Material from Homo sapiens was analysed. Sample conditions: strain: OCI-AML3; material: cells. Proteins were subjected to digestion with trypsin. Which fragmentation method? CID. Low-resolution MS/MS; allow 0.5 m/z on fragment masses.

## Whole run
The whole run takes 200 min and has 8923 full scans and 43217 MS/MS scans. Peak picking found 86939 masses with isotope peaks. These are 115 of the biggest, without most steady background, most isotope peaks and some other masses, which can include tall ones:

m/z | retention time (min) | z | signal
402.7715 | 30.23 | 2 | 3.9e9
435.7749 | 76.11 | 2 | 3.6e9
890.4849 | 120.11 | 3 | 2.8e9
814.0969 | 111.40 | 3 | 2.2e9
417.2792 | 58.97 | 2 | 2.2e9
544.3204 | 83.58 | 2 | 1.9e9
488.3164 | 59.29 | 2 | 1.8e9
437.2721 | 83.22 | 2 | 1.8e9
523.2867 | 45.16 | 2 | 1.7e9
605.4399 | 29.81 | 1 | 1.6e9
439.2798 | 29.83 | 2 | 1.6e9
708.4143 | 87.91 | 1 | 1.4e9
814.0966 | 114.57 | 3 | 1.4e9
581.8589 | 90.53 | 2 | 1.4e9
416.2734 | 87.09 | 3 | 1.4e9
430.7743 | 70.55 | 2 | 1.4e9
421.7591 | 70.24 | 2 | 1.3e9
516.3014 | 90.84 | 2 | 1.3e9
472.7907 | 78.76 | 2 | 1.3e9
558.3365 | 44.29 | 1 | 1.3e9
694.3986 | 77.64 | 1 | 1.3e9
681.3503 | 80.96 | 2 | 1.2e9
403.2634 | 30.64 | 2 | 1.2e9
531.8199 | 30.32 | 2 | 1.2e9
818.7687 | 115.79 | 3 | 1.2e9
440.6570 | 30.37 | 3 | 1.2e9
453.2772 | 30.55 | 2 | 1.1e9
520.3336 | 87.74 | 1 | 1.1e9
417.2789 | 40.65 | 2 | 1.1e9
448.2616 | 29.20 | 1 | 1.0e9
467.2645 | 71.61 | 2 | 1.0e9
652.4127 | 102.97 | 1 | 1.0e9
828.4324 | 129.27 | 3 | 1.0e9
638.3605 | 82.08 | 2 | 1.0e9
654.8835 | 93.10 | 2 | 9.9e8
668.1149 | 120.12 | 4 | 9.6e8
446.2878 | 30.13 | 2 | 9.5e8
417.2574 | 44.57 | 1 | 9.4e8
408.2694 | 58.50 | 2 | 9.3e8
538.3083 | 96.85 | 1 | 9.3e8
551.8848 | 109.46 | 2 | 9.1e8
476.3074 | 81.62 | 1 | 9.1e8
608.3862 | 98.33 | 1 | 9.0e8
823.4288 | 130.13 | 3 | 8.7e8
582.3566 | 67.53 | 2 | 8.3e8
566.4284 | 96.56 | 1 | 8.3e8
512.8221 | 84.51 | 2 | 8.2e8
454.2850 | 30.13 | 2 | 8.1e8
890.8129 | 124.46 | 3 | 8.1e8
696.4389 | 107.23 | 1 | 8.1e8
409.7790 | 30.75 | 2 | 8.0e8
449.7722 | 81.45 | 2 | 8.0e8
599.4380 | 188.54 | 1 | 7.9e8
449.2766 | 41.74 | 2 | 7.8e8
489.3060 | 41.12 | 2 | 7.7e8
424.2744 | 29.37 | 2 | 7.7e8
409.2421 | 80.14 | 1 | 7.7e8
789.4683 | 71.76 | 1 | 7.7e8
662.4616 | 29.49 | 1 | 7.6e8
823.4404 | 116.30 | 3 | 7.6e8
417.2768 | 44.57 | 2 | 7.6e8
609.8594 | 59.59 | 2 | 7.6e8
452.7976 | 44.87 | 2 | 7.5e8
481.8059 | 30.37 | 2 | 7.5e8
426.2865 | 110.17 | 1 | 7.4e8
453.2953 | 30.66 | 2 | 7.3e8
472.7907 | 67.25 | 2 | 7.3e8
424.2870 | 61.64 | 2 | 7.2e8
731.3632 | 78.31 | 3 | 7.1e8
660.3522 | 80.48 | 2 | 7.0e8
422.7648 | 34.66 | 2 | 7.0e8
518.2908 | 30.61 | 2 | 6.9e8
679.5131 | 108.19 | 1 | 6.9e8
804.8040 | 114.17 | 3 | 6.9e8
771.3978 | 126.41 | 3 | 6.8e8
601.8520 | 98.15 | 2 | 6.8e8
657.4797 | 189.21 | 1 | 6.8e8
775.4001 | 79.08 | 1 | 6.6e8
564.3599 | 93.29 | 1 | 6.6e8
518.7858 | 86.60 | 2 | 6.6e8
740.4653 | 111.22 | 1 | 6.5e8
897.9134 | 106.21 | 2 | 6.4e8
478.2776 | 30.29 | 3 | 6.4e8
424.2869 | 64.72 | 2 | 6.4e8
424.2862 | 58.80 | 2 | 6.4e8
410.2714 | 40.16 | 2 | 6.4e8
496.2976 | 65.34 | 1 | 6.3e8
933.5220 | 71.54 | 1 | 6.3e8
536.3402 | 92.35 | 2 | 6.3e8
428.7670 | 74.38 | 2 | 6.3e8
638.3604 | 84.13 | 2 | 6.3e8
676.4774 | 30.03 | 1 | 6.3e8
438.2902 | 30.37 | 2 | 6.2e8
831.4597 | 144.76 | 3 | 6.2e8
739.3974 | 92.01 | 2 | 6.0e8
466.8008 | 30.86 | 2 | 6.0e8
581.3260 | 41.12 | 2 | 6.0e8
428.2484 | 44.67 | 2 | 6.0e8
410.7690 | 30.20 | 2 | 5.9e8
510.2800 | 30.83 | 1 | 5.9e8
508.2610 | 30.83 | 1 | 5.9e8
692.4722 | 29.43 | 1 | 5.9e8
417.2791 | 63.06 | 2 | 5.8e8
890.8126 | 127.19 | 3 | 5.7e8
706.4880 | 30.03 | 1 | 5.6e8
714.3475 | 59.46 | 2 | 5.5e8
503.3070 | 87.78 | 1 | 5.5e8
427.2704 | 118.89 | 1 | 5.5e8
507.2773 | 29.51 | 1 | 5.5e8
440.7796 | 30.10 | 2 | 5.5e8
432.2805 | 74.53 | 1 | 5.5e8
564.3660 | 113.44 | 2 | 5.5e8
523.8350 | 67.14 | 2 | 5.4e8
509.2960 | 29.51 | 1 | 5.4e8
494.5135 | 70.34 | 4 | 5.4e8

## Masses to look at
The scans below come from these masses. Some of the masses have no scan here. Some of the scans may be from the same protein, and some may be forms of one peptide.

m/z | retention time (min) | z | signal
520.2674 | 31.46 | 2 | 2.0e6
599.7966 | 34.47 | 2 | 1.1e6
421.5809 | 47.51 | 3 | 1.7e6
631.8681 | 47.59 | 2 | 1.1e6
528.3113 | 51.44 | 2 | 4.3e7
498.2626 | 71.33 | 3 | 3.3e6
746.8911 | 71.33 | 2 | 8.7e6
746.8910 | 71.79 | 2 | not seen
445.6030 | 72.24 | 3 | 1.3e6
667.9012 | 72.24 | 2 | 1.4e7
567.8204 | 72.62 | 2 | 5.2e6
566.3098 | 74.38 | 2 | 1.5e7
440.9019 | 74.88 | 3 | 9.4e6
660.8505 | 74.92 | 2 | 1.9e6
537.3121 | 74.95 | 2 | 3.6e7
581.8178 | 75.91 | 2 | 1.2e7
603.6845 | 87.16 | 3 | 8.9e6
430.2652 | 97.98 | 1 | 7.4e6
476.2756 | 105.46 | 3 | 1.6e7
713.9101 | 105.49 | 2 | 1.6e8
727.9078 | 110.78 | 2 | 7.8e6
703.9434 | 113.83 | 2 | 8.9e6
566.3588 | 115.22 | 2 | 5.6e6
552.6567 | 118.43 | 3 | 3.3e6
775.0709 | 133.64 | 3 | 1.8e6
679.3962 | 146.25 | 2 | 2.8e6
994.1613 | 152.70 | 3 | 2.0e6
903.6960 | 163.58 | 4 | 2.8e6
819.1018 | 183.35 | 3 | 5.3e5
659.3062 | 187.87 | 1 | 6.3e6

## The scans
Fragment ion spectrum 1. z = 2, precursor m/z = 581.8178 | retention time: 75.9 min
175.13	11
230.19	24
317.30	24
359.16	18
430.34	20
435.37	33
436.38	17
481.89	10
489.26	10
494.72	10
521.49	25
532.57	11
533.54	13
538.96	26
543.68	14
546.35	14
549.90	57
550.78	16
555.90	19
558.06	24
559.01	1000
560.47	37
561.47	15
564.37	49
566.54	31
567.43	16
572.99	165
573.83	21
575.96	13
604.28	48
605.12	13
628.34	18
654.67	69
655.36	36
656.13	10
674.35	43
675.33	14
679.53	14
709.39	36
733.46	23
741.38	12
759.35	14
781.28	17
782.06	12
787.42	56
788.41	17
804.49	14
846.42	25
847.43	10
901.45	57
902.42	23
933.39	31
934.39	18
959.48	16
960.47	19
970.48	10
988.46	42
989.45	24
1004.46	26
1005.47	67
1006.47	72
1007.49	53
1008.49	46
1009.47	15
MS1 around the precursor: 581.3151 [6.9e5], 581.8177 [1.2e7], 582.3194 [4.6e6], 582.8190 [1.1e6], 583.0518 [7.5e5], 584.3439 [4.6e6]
Marked peaks: 317.30 -> b(1); 430.34 -> b(2); 572.99 -> prec-H2O²⁺; 604.28 -> y(5); 605.12 -> y(5) iso1; 674.35 -> b(4); 675.33 -> b(4) iso1; 733.46 -> y(6); 787.42 -> b(5); 788.41 -> b(5) iso1; 846.42 -> y(7); 847.43 -> y(7) iso1; 901.45 -> b(6); 902.42 -> b(6) iso1; 988.46 -> b(7); 989.45 -> b(7) iso1
Shortlist:
* (tmt)-SLES(fo)INSR [90%]
From: Large ribosomal subunit protein eL30 (RPL30, P62888)

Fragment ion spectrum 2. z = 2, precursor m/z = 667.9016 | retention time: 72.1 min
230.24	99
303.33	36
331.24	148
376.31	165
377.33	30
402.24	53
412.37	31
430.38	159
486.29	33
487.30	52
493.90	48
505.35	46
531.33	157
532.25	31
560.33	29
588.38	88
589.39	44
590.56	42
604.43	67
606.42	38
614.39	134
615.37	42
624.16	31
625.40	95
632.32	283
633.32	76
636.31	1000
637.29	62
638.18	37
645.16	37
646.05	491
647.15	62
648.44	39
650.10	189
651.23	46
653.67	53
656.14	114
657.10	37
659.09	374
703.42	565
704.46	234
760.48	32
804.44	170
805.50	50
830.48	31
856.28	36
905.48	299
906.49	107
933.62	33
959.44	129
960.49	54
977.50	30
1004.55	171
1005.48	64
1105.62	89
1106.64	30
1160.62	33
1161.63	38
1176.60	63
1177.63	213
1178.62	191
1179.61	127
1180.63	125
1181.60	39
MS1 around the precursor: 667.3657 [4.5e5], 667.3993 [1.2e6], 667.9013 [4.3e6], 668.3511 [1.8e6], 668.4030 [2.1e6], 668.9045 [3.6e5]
Marked peaks: 303.33 -> a(1); 331.24 -> b(1); 376.31 -> y(1); 377.33 -> y(1) iso1; 402.24 -> a(2); 412.37 -> b(2)-H2O; 430.38 -> b(2); 487.30 -> y(2)-H2O; 505.35 -> y(2); 531.33 -> b(3); 532.25 -> b(3) iso1; 588.38 -> y(3)-H2O; 604.43 -> a(4); 606.42 -> y(3); 614.39 -> b(4)-H2O; 615.37 -> b(4)-H2O iso1; 632.32 -> b(4); 633.32 -> b(4) iso1; 659.09 -> prec-H2O²⁺; 703.42 -> y(4); 704.46 -> y(4) iso1; 804.44 -> y(5); 805.50 -> y(5) iso1; 830.48 -> b(6); 905.48 -> y(6); 906.49 -> y(6) iso1; 959.44 -> b(7); 960.49 -> b(7) iso1; 1004.55 -> y(7); 1005.48 -> y(7) iso1
Shortlist:
* (tmt)-TVTTPTEK(tmt) [99%]
From: Opioid growth factor receptor-like protein 1 (OGFRL1, Q5TC84)

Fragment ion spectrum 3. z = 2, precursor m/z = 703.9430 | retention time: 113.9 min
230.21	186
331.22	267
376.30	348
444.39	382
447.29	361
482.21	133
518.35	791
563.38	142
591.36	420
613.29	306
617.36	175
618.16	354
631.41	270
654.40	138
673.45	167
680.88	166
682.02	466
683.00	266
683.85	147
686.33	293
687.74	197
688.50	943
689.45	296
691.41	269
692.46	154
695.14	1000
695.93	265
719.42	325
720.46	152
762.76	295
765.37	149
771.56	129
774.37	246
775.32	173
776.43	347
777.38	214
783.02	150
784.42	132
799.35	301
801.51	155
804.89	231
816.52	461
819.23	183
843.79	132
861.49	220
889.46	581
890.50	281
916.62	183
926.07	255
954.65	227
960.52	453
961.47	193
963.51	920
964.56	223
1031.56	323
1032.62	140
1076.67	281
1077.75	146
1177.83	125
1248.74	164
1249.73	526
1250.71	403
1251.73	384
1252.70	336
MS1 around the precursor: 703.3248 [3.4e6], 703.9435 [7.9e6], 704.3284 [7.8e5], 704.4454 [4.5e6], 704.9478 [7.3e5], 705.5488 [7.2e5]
Marked peaks: 331.22 -> b(1); 376.30 -> y(1); 444.39 -> b(2); 447.29 -> y(2); 482.21 -> y(7)²⁺; 518.35 -> y(3); 563.38 -> a(3); 591.36 -> b(3); 631.41 -> y(4); 688.50 -> y(5); 689.45 -> y(5) iso1; 691.41 -> a(4); 695.14 -> prec-H2O²⁺; 719.42 -> b(4); 720.46 -> b(4) iso1; 776.43 -> b(5); 777.38 -> b(5) iso1; 816.52 -> y(6); 861.49 -> a(6); 889.46 -> b(6); 890.50 -> b(6) iso1; 960.52 -> b(7); 961.47 -> b(7) iso1; 963.51 -> y(7); 964.56 -> y(7) iso1; 1031.56 -> b(8); 1032.62 -> b(8) iso1; 1076.67 -> y(8); 1077.75 -> y(8) iso1
Shortlist:
* (tmt)-TIFQGIAAK(tmt) [99%]
From: 6-phosphogluconate dehydrogenase, decarboxylating (PGD, P52209)

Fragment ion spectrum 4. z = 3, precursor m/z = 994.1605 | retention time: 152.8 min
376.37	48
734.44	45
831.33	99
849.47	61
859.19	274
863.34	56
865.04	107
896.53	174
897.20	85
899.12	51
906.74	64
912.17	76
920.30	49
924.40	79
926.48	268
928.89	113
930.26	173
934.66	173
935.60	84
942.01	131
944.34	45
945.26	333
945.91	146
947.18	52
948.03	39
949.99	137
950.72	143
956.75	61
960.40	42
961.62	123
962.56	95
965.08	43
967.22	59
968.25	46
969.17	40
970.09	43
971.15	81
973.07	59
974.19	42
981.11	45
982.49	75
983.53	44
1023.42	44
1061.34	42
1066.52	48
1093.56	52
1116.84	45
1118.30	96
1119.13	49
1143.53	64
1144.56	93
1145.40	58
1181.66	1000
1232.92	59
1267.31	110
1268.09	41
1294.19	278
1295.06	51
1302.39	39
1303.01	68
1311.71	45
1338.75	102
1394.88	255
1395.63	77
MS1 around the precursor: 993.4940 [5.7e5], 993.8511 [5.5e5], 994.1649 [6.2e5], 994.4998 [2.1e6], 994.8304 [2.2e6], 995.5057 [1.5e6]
Marked peaks: 376.37 -> y(1); 734.44 -> y(5); 831.33 -> y(6)-H2O or a(7); 849.47 -> y(6); 859.19 -> b(7); 1066.52 -> b(19)²⁺; 1093.56 -> y(8); 1267.31 -> y(23)-H2O²⁺ or b(23)²⁺; 1294.19 -> b(24)-H2O²⁺
Shortlist:
* (tmt)-AEGSDVANAVLDGADC(cam)IMLS(fo)GETAK(tmt) [35%]
From: Pyruvate kinase PKM (PKM, P14618), if the peptide is right

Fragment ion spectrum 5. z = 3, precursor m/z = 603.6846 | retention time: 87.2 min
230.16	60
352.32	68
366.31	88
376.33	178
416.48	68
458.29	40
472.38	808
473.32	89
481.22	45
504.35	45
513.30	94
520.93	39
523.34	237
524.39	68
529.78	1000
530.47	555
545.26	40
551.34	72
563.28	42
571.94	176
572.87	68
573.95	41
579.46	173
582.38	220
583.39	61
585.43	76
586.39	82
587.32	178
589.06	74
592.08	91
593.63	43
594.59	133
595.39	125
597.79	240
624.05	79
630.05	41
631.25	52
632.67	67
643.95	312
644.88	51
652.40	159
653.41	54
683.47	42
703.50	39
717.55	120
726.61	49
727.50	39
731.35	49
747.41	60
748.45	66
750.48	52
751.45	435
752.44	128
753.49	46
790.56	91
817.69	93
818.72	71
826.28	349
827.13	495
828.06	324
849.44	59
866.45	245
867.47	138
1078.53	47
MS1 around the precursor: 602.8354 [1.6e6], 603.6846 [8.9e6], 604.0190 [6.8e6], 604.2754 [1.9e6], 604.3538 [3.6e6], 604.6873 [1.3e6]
Marked peaks: 366.31 -> b(3)²⁺; 376.33 -> y(1) or y(4)²⁺; 472.38 -> b(5)²⁺; 523.34 -> y(2); 524.39 -> y(2) iso1; 529.78 -> b(6)²⁺; 579.46 -> b(7)²⁺; 587.32 -> b(1); 597.79 -> prec-H2O³⁺; 643.95 -> b(8)²⁺; 652.40 -> y(3); 653.41 -> y(3) iso1; 703.50 -> a(3); 717.55 -> b(9)²⁺; 731.35 -> b(3); 751.45 -> y(4); 752.44 -> y(4) iso1; 849.44 -> y(5)-NH3; 866.45 -> y(5); 867.47 -> y(5) iso1; 1078.53 -> y(7)
Shortlist:
* (tmt)-K(tmt)GSPDDVEFK(tmt) [99%]
From: Tyrosine-protein phosphatase non-receptor type substrate 1 (SIRPA, P78324) (or a close relative)

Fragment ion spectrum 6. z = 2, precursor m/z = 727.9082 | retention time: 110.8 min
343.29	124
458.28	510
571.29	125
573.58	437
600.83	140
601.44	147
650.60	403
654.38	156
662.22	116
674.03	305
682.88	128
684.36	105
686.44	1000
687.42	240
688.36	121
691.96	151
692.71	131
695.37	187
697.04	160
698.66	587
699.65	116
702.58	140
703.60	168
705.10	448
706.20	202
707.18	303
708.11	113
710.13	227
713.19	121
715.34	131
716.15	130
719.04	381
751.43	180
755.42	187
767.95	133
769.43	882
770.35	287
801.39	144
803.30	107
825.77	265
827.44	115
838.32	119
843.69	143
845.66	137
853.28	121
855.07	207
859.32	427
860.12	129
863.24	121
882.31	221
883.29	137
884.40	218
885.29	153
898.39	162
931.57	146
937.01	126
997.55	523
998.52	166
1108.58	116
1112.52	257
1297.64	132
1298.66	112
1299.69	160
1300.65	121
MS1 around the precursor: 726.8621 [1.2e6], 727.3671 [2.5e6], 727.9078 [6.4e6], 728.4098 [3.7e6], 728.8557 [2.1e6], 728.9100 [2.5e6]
Marked peaks: 343.29 -> b(1); 458.28 -> b(2); 571.29 -> b(3); 654.38 -> y(6); 686.44 -> b(4); 687.42 -> b(4) iso1; 719.04 -> prec-H2O²⁺; 751.43 -> y(7)-H2O; 769.43 -> y(7); 770.35 -> y(7) iso1; 801.39 -> b(5); 884.40 -> y(8); 885.29 -> y(8) iso1; 898.39 -> b(6); 997.55 -> y(9); 998.52 -> y(9) iso1; 1108.58 -> b(8); 1112.52 -> y(10)
Shortlist:
* (tmt)-LDIDS(fo)PPITAR [90%]
From: Pyruvate kinase PKM (PKM, P14618)

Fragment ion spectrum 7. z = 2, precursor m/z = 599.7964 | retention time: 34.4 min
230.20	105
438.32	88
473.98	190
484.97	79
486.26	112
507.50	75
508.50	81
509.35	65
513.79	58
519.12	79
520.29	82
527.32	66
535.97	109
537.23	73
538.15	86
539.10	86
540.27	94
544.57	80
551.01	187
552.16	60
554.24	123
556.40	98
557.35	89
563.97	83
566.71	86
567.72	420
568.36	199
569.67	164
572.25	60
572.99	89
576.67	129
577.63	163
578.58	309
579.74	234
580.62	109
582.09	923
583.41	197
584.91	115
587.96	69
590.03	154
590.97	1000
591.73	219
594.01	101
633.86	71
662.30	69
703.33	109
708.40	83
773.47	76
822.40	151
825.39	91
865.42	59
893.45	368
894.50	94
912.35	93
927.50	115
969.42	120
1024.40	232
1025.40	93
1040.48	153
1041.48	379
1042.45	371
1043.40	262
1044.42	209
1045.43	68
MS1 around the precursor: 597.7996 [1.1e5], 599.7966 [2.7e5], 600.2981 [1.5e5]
Marked peaks: 519.12 -> b(3)-H2O; 537.23 -> b(3); 590.97 -> prec-H2O²⁺; 662.30 -> y(7); 708.40 -> b(5); 822.40 -> b(7); 825.39 -> y(8); 865.42 -> a(8); 893.45 -> b(8); 894.50 -> b(8) iso1; 912.35 -> y(9); 1024.40 -> b(9); 1025.40 -> b(9) iso1
Shortlist:
* (tmt)-GSYGNGGAMR [99%]
From: ADP-ribosylhydrolase ARH3 (ADPRS, Q9NX46)

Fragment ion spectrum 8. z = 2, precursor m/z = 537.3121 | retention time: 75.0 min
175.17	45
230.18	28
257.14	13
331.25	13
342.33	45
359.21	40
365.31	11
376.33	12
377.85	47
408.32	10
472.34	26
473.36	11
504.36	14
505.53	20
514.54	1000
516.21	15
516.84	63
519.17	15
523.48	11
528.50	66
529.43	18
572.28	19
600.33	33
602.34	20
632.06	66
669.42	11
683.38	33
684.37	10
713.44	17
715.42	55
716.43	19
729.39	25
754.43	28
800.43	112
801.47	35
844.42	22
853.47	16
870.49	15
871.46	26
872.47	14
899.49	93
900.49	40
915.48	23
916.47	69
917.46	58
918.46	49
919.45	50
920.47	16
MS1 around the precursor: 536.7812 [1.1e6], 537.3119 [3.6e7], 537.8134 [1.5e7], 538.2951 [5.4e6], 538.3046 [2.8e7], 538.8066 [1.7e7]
Marked peaks: 175.17 -> y(1); 359.21 -> b(1); 472.34 -> b(2); 528.50 -> prec-H2O²⁺; 715.42 -> y(6); 716.43 -> y(6) iso1; 729.39 -> b(4); 871.46 -> a(6); 899.49 -> b(6); 900.49 -> b(6) iso1
Shortlist:
* (tmt)-ELEQLGR [70%]

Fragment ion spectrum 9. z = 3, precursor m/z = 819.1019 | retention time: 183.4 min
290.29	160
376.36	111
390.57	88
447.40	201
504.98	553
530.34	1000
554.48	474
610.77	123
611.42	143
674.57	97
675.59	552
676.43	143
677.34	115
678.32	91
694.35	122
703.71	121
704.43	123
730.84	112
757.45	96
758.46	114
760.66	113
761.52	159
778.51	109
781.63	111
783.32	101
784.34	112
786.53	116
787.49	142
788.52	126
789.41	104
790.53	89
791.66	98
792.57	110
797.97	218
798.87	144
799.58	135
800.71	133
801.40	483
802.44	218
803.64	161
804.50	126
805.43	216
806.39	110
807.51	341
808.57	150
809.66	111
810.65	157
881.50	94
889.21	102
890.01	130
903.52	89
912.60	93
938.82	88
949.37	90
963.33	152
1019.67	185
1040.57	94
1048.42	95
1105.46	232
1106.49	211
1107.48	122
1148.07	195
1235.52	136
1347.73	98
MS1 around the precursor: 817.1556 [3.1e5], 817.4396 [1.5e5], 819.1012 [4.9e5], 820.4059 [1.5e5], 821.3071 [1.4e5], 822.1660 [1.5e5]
Marked peaks: nothing assigned
Shortlist: unidentified

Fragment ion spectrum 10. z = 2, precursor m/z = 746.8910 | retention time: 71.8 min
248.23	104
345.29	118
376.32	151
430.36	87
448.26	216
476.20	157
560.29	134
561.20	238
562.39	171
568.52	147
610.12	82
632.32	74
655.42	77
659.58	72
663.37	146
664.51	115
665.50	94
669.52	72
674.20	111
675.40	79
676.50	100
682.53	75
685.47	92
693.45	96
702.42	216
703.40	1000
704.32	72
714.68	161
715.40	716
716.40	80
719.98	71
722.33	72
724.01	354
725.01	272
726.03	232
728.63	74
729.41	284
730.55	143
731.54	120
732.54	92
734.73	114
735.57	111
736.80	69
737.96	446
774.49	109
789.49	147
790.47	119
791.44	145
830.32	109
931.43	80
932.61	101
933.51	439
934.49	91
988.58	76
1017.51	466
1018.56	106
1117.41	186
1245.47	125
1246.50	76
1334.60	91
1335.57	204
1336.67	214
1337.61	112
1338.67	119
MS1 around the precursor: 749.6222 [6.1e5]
Marked peaks: 345.29 -> b(1); 376.32 -> y(1); 448.26 -> a(2); 476.20 -> b(2); 663.37 -> y(4); 702.42 -> b(4); 737.96 -> prec-H2O²⁺; 791.44 -> y(5); 830.32 -> b(5); 931.43 -> b(6); 988.58 -> b(7); 1017.51 -> y(7); 1018.56 -> y(7) iso1; 1117.41 -> b(8)
Shortlist:
* (tmt)-S(fo)MPEQTGEK(tmt) [90%]
From: Large ribosomal subunit protein eL30 (RPL30, P62888)

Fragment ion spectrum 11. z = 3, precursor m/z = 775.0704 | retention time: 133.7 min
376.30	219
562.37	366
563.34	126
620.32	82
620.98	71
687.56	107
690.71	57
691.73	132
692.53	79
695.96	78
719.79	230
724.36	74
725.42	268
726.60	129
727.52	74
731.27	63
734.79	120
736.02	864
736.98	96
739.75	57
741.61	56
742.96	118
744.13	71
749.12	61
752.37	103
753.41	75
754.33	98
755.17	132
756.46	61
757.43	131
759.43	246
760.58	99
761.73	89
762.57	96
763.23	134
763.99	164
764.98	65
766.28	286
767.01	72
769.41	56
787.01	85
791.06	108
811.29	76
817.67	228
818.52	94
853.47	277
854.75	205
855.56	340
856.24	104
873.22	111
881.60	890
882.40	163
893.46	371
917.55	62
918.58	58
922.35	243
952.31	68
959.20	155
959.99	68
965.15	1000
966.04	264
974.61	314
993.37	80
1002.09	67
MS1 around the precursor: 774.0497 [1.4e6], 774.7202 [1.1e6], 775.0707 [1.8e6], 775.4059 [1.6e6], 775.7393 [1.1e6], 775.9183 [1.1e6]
Marked peaks: 376.30 -> y(1); 562.37 -> y(2); 563.34 -> y(2) iso1; 620.32 -> b(8)-H2O²⁺; 725.42 -> y(3); 726.60 -> y(3) iso1; 736.02 -> b(10)²⁺; 791.06 -> b(11)-H2O²⁺; 853.47 -> y(4); 881.60 -> b(12)²⁺; 974.61 -> b(13)²⁺; 993.37 -> b(6)
Shortlist:
* (tmt)-NVYNSWTYNVQYWK(tmt) [90%]
From: Interleukin-10 receptor subunit beta (IL10RB, Q08334)

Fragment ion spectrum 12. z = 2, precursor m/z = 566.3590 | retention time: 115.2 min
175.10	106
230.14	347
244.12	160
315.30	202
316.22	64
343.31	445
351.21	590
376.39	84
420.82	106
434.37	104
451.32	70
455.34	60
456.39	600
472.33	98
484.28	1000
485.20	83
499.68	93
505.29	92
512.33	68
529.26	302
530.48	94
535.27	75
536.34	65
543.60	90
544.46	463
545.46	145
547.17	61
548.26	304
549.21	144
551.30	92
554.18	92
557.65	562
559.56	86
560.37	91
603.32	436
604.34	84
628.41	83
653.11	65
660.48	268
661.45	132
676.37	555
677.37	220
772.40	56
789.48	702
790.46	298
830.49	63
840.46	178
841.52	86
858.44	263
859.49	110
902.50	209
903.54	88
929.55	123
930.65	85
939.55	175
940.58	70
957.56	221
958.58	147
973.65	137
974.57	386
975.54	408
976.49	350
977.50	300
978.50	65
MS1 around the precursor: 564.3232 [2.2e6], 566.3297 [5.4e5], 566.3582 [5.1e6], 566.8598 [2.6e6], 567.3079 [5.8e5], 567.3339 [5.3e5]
Marked peaks: 175.10 -> y(1); 315.30 -> a(1); 343.31 -> b(1); 455.34 -> y(4)-NH3; 456.39 -> b(2); 472.33 -> y(4); 512.33 -> y(5)-NH3; 529.26 -> y(5); 557.65 -> prec-H2O²⁺; 603.32 -> b(3); 604.34 -> b(3) iso1; 660.48 -> b(4); 661.45 -> b(4) iso1; 676.37 -> y(6); 677.37 -> y(6) iso1; 772.40 -> y(7)-NH3; 789.48 -> y(7); 790.46 -> y(7) iso1; 830.49 -> a(6); 840.46 -> b(6)-H2O; 841.52 -> b(6)-H2O iso1; 858.44 -> b(6); 859.49 -> b(6) iso1; 939.55 -> b(7)-H2O; 940.58 -> b(7)-H2O iso1; 957.56 -> b(7); 958.58 -> b(7) iso1
Shortlist:
* (tmt)-LLFGPTVR [99%]
From: Small ribosomal subunit protein uS2m (MRPS2, Q9Y399)

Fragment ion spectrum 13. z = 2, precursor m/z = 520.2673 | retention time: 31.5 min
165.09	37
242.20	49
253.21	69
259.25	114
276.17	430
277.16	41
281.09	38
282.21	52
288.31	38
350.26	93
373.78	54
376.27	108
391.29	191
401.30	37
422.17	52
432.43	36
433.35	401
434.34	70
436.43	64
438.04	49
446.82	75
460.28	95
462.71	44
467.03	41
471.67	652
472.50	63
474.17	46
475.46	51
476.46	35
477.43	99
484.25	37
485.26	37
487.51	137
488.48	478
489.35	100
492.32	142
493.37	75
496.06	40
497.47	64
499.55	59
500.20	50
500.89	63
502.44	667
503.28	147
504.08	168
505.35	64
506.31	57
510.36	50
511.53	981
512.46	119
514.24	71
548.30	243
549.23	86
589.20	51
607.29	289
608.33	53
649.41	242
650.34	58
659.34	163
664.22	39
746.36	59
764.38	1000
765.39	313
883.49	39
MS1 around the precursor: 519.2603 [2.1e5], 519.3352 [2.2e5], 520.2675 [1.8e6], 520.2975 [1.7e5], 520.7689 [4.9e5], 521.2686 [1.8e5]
Marked peaks: 259.25 -> b(2)-NH3; 276.17 -> b(2); 376.27 -> y(1); 391.29 -> b(3); 433.35 -> y(2); 434.34 -> y(2) iso1; 446.82 -> y(6)²⁺; 474.17 -> b(4)-H2O; 492.32 -> b(4); 511.53 -> prec-H2O²⁺; 548.30 -> y(3); 549.23 -> y(3) iso1; 589.20 -> b(5)-H2O; 607.29 -> b(5); 608.33 -> b(5) iso1; 649.41 -> y(4); 650.34 -> y(4) iso1; 664.22 -> b(6); 746.36 -> y(5)-H2O; 764.38 -> y(5); 765.39 -> y(5) iso1
Shortlist:
* FQDTDGK(tmt) [99%]
From: 6-phosphogluconate dehydrogenase, decarboxylating (PGD, P52209)

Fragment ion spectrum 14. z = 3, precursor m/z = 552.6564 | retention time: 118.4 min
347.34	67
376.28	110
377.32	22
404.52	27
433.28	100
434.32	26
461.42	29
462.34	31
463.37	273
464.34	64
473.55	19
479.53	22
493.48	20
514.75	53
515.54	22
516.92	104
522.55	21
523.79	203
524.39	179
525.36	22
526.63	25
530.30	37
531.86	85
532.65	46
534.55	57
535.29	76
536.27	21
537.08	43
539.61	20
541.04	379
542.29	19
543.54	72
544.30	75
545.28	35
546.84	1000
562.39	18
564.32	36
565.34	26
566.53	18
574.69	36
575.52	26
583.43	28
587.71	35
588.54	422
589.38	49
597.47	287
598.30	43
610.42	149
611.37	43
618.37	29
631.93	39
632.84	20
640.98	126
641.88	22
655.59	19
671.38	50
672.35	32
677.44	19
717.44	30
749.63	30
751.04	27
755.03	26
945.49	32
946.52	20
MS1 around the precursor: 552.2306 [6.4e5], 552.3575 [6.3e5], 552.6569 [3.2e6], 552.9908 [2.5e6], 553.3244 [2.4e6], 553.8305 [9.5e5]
Marked peaks: 376.28 -> y(1); 463.37 -> y(2); 464.34 -> y(2) iso1; 523.79 -> b(8)²⁺; 546.84 -> prec-H2O³⁺; 588.54 -> b(9)-H2O²⁺; 597.47 -> b(9)²⁺; 610.42 -> y(3); 611.37 -> y(3) iso1; 618.37 -> b(3); 717.44 -> b(4); 945.49 -> b(7); 946.52 -> b(7) iso1
Shortlist:
* (tmt)-FLQVGGNTFSK(tmt) [99%]
From: Tyrosine-protein kinase HCK (HCK, P08631)

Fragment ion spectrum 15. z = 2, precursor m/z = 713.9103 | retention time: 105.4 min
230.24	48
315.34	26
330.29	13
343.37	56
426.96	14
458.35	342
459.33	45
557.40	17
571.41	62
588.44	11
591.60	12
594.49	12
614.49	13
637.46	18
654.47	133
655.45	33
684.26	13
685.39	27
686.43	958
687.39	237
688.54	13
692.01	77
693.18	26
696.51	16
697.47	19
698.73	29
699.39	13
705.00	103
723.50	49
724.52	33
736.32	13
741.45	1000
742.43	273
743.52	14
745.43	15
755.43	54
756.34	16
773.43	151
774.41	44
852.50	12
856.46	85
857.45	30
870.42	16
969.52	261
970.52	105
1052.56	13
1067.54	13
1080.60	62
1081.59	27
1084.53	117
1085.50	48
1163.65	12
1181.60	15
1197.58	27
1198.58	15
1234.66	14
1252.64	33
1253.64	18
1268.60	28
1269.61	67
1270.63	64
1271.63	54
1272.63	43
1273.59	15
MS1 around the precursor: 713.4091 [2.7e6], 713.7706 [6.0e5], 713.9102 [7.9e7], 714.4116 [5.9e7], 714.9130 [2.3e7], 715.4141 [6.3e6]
Against scan 6, the neutral mass is about 28.00 Da lighter. Shared peaks include that scan's b(1), b(2), b(3), b(4) and y(6). Moved by the same mass: scan 6's b(5) to 773.43, b(8) to 1080.60, y(7) to 741.45, y(8) to 856.46, y(9) to 969.52.
Marked peaks: 315.34 -> a(1); 343.37 -> b(1); 458.35 -> b(2); 459.33 -> b(2) iso1; 571.41 -> b(3); 654.47 -> y(6); 655.45 -> y(6) iso1; 686.43 -> b(4); 687.39 -> b(4) iso1; 705.00 -> prec-H2O²⁺; 723.50 -> y(7)-H2O; 741.45 -> y(7); 742.43 -> y(7) iso1; 755.43 -> b(5)-H2O; 756.34 -> b(5)-H2O iso1; 773.43 -> b(5); 774.41 -> b(5) iso1; 856.46 -> y(8); 857.45 -> y(8) iso1; 969.52 -> y(9); 970.52 -> y(9) iso1; 1080.60 -> b(8); 1081.59 -> b(8) iso1; 1084.53 -> y(10); 1085.50 -> y(10) iso1; 1252.64 -> b(10); 1253.64 -> b(10) iso1
Shortlist:
* (tmt)-LDIDSPPITAR [99%]
From: Pyruvate kinase PKM (PKM, P14618)

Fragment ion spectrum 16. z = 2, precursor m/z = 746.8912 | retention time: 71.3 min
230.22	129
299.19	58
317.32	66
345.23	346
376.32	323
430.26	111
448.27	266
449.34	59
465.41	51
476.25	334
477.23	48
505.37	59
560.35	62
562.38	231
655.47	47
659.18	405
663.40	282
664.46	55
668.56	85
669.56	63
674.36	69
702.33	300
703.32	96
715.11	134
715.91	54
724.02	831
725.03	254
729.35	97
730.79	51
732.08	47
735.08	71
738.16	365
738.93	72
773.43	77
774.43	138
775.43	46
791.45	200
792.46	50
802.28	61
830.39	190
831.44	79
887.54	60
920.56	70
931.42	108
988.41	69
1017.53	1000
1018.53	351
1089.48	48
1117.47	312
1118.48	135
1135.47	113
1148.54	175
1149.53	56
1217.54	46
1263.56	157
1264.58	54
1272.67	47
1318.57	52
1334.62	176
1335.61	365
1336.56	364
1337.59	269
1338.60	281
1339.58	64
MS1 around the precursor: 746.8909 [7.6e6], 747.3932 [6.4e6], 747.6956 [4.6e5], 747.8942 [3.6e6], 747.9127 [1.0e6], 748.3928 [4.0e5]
The same precursor as scan 10 and at about the same time. Shared peaks include scan 10's b(5), b(6), b(7), b(8), y(1), y(4), y(5) and y(7).
Marked peaks: 317.32 -> a(1); 345.23 -> b(1); 376.32 -> y(1); 448.27 -> a(2); 476.25 -> b(2); 477.23 -> b(2) iso1; 505.37 -> y(2); 562.38 -> y(3); 663.40 -> y(4); 664.46 -> y(4) iso1; 674.36 -> a(4); 702.33 -> b(4); 703.32 -> b(4) iso1; 738.16 -> prec-H2O²⁺; 773.43 -> y(5)-H2O; 774.43 -> y(5)-NH3; 775.43 -> y(5)-NH3 iso1; 791.45 -> y(5); 792.46 -> y(5) iso1; 830.39 -> b(5); 831.44 -> b(5) iso1; 920.56 -> y(6); 931.42 -> b(6); 988.41 -> b(7); 1017.53 -> y(7); 1018.53 -> y(7) iso1; 1089.48 -> a(8); 1117.47 -> b(8); 1118.48 -> b(8) iso1; 1148.54 -> y(8); 1149.53 -> y(8) iso1
Shortlist:
* (tmt)-S(fo)MPEQTGEK(tmt) [90%]
From: Large ribosomal subunit protein eL30 (RPL30, P62888)

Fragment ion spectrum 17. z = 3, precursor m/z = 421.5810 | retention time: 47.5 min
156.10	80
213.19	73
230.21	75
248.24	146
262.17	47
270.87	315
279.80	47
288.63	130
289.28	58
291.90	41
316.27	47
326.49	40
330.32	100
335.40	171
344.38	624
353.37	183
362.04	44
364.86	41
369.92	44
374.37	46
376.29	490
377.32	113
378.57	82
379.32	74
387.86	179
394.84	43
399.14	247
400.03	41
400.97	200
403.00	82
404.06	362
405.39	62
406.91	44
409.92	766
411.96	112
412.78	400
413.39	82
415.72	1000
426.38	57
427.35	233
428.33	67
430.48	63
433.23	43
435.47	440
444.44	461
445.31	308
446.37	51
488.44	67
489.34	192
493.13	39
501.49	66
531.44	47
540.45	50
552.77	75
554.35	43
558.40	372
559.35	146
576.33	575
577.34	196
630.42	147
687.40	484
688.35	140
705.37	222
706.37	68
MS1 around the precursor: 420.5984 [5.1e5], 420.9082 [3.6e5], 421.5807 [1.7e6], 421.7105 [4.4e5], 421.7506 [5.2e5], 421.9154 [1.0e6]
Marked peaks: 262.17 -> y(2); 288.63 -> y(5)²⁺; 330.32 -> a(1); 335.40 -> b(4)-H2O²⁺; 344.38 -> b(4)²⁺; 353.37 -> y(6)²⁺; 376.29 -> y(3); 377.32 -> y(3) iso1; 387.86 -> b(5)²⁺; 409.92 -> y(7)²⁺; 415.72 -> prec-H2O³⁺; 427.35 -> b(2)-H2O; 435.47 -> b(6)-H2O²⁺; 444.44 -> b(6)²⁺; 489.34 -> y(4); 501.49 -> b(7)²⁺; 540.45 -> b(3)-H2O; 558.40 -> b(3); 559.35 -> b(3) iso1; 576.33 -> y(5); 577.34 -> y(5) iso1; 687.40 -> b(4); 688.35 -> b(4) iso1; 705.37 -> y(6); 706.37 -> y(6) iso1
Shortlist:
* K(tmt)SLESINSR [85%]
From: Large ribosomal subunit protein eL30 (RPL30, P62888)

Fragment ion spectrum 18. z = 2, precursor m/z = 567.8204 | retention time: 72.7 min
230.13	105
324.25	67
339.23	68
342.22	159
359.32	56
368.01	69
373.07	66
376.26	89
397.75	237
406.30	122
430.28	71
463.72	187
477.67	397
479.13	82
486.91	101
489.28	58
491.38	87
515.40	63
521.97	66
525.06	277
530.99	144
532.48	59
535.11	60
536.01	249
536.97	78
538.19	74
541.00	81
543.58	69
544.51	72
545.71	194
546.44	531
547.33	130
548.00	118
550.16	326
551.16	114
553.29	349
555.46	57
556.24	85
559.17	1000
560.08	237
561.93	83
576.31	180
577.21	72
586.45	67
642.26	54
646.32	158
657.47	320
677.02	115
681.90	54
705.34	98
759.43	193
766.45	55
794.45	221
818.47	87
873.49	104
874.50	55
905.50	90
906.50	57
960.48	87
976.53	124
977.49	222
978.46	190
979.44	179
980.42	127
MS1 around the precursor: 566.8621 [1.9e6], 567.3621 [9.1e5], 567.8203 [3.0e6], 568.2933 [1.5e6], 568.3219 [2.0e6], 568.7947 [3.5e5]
Against scan 1, the neutral mass is about 27.99 Da lighter. The peaks in common include that scan's b(2). Moved by the same mass: scan 1's b(4) to 646.32, b(5) to 759.43, b(6) to 873.49, b(7) to 960.48, y(5) to 576.31.
Marked peaks: 376.26 -> y(3); 430.28 -> b(2); 489.28 -> y(4); 576.31 -> y(5); 577.21 -> y(5) iso1; 646.32 -> b(4); 705.34 -> y(6); 759.43 -> b(5); 818.47 -> y(7); 873.49 -> b(6); 874.50 -> b(6) iso1; 960.48 -> b(7)
Shortlist:
* (tmt)-SLESINSR [99%]
From: Large ribosomal subunit protein eL30 (RPL30, P62888)

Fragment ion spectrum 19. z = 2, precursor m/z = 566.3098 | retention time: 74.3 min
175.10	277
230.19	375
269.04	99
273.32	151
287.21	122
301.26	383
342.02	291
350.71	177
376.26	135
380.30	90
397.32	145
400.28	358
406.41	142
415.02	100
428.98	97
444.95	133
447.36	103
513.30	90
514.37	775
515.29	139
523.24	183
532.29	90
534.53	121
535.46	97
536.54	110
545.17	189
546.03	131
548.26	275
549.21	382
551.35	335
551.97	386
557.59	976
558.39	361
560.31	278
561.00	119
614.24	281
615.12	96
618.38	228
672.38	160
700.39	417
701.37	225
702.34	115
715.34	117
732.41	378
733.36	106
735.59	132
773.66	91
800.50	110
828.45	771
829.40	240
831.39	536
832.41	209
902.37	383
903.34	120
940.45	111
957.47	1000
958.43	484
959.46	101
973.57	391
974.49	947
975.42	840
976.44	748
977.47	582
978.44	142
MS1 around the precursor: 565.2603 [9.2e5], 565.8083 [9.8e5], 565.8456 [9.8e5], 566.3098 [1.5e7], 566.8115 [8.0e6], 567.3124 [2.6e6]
Marked peaks: 175.10 -> y(1); 301.26 -> b(1); 400.28 -> b(2); 514.37 -> b(3); 515.29 -> b(3) iso1; 557.59 -> prec-H2O²⁺; 618.38 -> y(4); 672.38 -> a(4); 700.39 -> b(4); 701.37 -> b(4) iso1; 715.34 -> y(5)-NH3; 732.41 -> y(5); 733.36 -> y(5) iso1; 800.50 -> a(5); 828.45 -> b(5); 829.40 -> b(5) iso1; 831.39 -> y(6); 832.41 -> y(6) iso1; 940.45 -> b(6)-NH3; 957.47 -> b(6); 958.43 -> b(6) iso1
Shortlist:
* (tmt)-AVNWQER [99%]
From: Opioid growth factor receptor-like protein 1 (OGFRL1, Q5TC84)

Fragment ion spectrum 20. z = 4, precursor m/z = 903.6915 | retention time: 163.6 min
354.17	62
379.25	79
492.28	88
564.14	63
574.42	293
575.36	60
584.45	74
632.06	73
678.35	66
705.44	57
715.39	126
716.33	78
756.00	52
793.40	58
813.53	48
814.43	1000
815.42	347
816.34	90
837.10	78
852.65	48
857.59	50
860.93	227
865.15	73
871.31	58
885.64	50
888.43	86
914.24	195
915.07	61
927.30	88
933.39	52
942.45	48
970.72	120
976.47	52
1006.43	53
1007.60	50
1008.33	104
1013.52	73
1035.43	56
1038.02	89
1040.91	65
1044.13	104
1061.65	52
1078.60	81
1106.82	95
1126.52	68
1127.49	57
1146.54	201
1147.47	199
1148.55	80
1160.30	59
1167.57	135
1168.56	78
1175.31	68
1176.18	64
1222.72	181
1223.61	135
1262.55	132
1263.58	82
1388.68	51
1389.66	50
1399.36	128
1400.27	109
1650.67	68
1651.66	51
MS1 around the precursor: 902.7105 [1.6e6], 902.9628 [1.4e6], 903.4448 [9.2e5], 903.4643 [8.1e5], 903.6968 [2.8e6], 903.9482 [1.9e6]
Marked peaks: 379.25 -> y(3); 492.28 -> y(4); 574.42 -> y(10)²⁺; 678.35 -> y(6); 705.44 -> y(12)²⁺; 715.39 -> b(4); 793.40 -> y(7); 814.43 -> b(5); 815.42 -> b(5) iso1; 914.24 -> b(14)²⁺; 1167.57 -> b(8); 1168.56 -> b(8) iso1; 1262.55 -> y(11); 1263.58 -> y(11) iso1
Shortlist:
* (tmt)-DIEQVPQQPTYVQ(deam)ALFDFDPQEDGELGFR [20%]
* (tmt)-DIEQVPQ(deam)QPTYVQALFDFDPQEDGELGFR [15%]
* (tmt)-DIEQVPQQPTYVQALFDFDPQ(deam)EDGELGFR [15%]
* (tmt)-DIEQ(deam)VPQQPTYVQALFDFDPQEDGELGFR [10%]
From: Growth factor receptor-bound protein 2 (GRB2, P62993), if the peptide is right

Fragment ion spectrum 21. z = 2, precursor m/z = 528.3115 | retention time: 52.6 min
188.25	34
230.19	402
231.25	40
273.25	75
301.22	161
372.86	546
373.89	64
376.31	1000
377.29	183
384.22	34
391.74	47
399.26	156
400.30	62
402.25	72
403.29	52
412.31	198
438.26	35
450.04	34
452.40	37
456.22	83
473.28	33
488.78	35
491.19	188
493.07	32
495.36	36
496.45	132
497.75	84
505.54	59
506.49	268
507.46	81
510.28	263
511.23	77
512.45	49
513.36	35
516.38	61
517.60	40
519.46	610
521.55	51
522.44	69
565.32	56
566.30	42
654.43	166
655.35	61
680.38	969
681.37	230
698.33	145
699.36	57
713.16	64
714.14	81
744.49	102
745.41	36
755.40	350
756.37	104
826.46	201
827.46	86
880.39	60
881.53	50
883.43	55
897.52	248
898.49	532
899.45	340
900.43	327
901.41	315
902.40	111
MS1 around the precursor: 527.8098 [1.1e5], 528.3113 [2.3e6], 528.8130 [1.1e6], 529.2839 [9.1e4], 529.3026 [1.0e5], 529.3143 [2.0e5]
Marked peaks: nothing assigned
Shortlist: no peptide assigned

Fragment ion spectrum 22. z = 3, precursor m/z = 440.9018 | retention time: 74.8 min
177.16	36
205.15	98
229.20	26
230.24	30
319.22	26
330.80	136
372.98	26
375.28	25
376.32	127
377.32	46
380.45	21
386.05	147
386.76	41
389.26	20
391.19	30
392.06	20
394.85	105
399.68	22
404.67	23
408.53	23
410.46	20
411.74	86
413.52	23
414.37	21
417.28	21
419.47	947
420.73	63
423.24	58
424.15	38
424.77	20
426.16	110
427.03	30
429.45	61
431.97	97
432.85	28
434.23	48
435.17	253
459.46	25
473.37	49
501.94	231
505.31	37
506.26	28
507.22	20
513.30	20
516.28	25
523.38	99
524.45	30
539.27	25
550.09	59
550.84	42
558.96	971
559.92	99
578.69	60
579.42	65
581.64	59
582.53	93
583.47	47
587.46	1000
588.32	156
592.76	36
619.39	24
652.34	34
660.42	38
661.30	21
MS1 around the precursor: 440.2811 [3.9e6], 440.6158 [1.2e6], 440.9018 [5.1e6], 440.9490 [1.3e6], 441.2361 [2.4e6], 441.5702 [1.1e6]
Marked peaks: 177.16 -> a(2); 205.15 -> b(2); 319.22 -> b(3); 330.80 -> y(3)²⁺; 376.32 -> y(1); 377.32 -> y(1) iso1; 394.85 -> y(4)²⁺; 434.23 -> b(4); 435.17 -> prec-H2O³⁺; 501.94 -> y(6)²⁺; 523.38 -> y(2); 524.45 -> y(2) iso1; 558.96 -> y(7)²⁺; 587.46 -> y(8)²⁺; 660.42 -> y(3)
Shortlist:
* FGNDVQHFK(tmt) [99%]
From: Growth factor receptor-bound protein 2 (GRB2, P62993)

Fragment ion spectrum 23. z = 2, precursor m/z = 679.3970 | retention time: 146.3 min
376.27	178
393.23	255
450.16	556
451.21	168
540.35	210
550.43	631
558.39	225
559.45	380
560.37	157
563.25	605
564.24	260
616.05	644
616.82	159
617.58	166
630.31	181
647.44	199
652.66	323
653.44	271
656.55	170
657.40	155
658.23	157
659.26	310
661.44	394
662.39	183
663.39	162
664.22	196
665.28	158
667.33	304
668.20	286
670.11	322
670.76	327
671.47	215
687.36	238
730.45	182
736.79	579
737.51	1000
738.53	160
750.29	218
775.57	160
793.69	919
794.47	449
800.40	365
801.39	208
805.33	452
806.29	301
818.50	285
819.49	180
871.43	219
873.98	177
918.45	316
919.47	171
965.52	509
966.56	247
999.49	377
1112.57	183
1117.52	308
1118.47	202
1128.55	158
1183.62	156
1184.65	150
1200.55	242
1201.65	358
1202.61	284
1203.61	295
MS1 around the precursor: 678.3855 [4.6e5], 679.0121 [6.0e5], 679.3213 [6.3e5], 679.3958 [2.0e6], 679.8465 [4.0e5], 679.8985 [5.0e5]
Marked peaks: 393.23 -> b(1); 540.35 -> b(2); 558.39 -> y(5); 659.26 -> a(3); 670.76 -> prec-H2O²⁺; 671.47 -> y(6); 687.36 -> b(3); 800.40 -> b(4); 801.39 -> b(4) iso1; 818.50 -> y(7); 819.49 -> y(7) iso1; 871.43 -> b(5); 965.52 -> y(8); 966.56 -> y(8) iso1; 999.49 -> b(6); 1112.57 -> b(7); 1183.62 -> b(8)
Shortlist:
* (tmt)-YFFLAQLAR [99%]
From: Integral membrane protein 2C (ITM2C, Q9NQX7)

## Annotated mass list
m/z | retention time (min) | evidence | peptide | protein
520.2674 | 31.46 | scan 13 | FQDTDGK(tmt) | PGD
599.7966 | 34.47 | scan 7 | (tmt)-GSYGNGGAMR | ADPRS
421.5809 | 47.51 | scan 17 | K(tmt)SLESINSR | RPL30
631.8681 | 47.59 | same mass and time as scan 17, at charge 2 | K(tmt)SLESINSR | RPL30
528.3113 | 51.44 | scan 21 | unknown | -
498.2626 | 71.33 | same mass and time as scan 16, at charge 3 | (tmt)-S(fo)MPEQTGEK(tmt) | RPL30
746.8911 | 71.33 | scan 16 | (tmt)-S(fo)MPEQTGEK(tmt) | RPL30
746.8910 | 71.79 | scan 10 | (tmt)-S(fo)MPEQTGEK(tmt) | RPL30
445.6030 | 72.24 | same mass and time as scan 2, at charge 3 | (tmt)-TVTTPTEK(tmt) | OGFRL1
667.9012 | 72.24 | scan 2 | (tmt)-TVTTPTEK(tmt) | OGFRL1
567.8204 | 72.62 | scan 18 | (tmt)-SLESINSR | RPL30
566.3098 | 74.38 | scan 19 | (tmt)-AVNWQER | OGFRL1
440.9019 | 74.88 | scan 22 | FGNDVQHFK(tmt) | GRB2
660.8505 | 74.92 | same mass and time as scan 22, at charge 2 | FGNDVQHFK(tmt) | GRB2
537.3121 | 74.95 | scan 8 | (tmt)-ELEQLGR (uncertain) | -
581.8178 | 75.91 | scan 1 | (tmt)-SLES(fo)INSR | RPL30
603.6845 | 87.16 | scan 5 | (tmt)-K(tmt)GSPDDVEFK(tmt) | SIRPA (or a close relative)
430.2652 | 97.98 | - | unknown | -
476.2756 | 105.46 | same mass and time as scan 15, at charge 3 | (tmt)-LDIDSPPITAR | PKM
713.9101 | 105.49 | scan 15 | (tmt)-LDIDSPPITAR | PKM
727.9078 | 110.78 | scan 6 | (tmt)-LDIDS(fo)PPITAR | PKM
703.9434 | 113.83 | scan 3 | (tmt)-TIFQGIAAK(tmt) | PGD
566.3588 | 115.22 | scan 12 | (tmt)-LLFGPTVR | MRPS2
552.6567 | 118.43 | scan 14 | (tmt)-FLQVGGNTFSK(tmt) | HCK
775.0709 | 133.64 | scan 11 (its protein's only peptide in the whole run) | (tmt)-NVYNSWTYNVQYWK(tmt) | IL10RB (rests on one peptide)
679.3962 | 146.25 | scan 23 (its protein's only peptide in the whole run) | (tmt)-YFFLAQLAR | ITM2C (rests on one peptide)
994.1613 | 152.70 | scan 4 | (tmt)-AEGSDVANAVLDGADC(cam)IMLS(fo)GETAK(tmt) (only a guess) | PKM, if the peptide is right
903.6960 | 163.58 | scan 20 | (tmt)-DIEQVPQQPTYVQ(deam)ALFDFDPQEDGELGFR (only a guess) | GRB2, if the peptide is right
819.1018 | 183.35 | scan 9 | unknown | -
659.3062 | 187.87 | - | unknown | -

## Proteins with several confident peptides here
- Scans 1, 10, 16, 17 and 18: 3 peptides of Large ribosomal subunit protein eL30 (RPL30, P62888). These scans cover residues 9-17 and 107-115 of its 115 residues.
- Scans 2 and 19: 2 peptides of Opioid growth factor receptor-like protein 1 (OGFRL1, Q5TC84). These scans cover residues 219-225 and 410-417 of its 451 residues.
- Scans 3 and 13: 2 peptides of 6-phosphogluconate dehydrogenase, decarboxylating (PGD, P52209). These scans cover residues 155-163 and 242-248 of its 483 residues.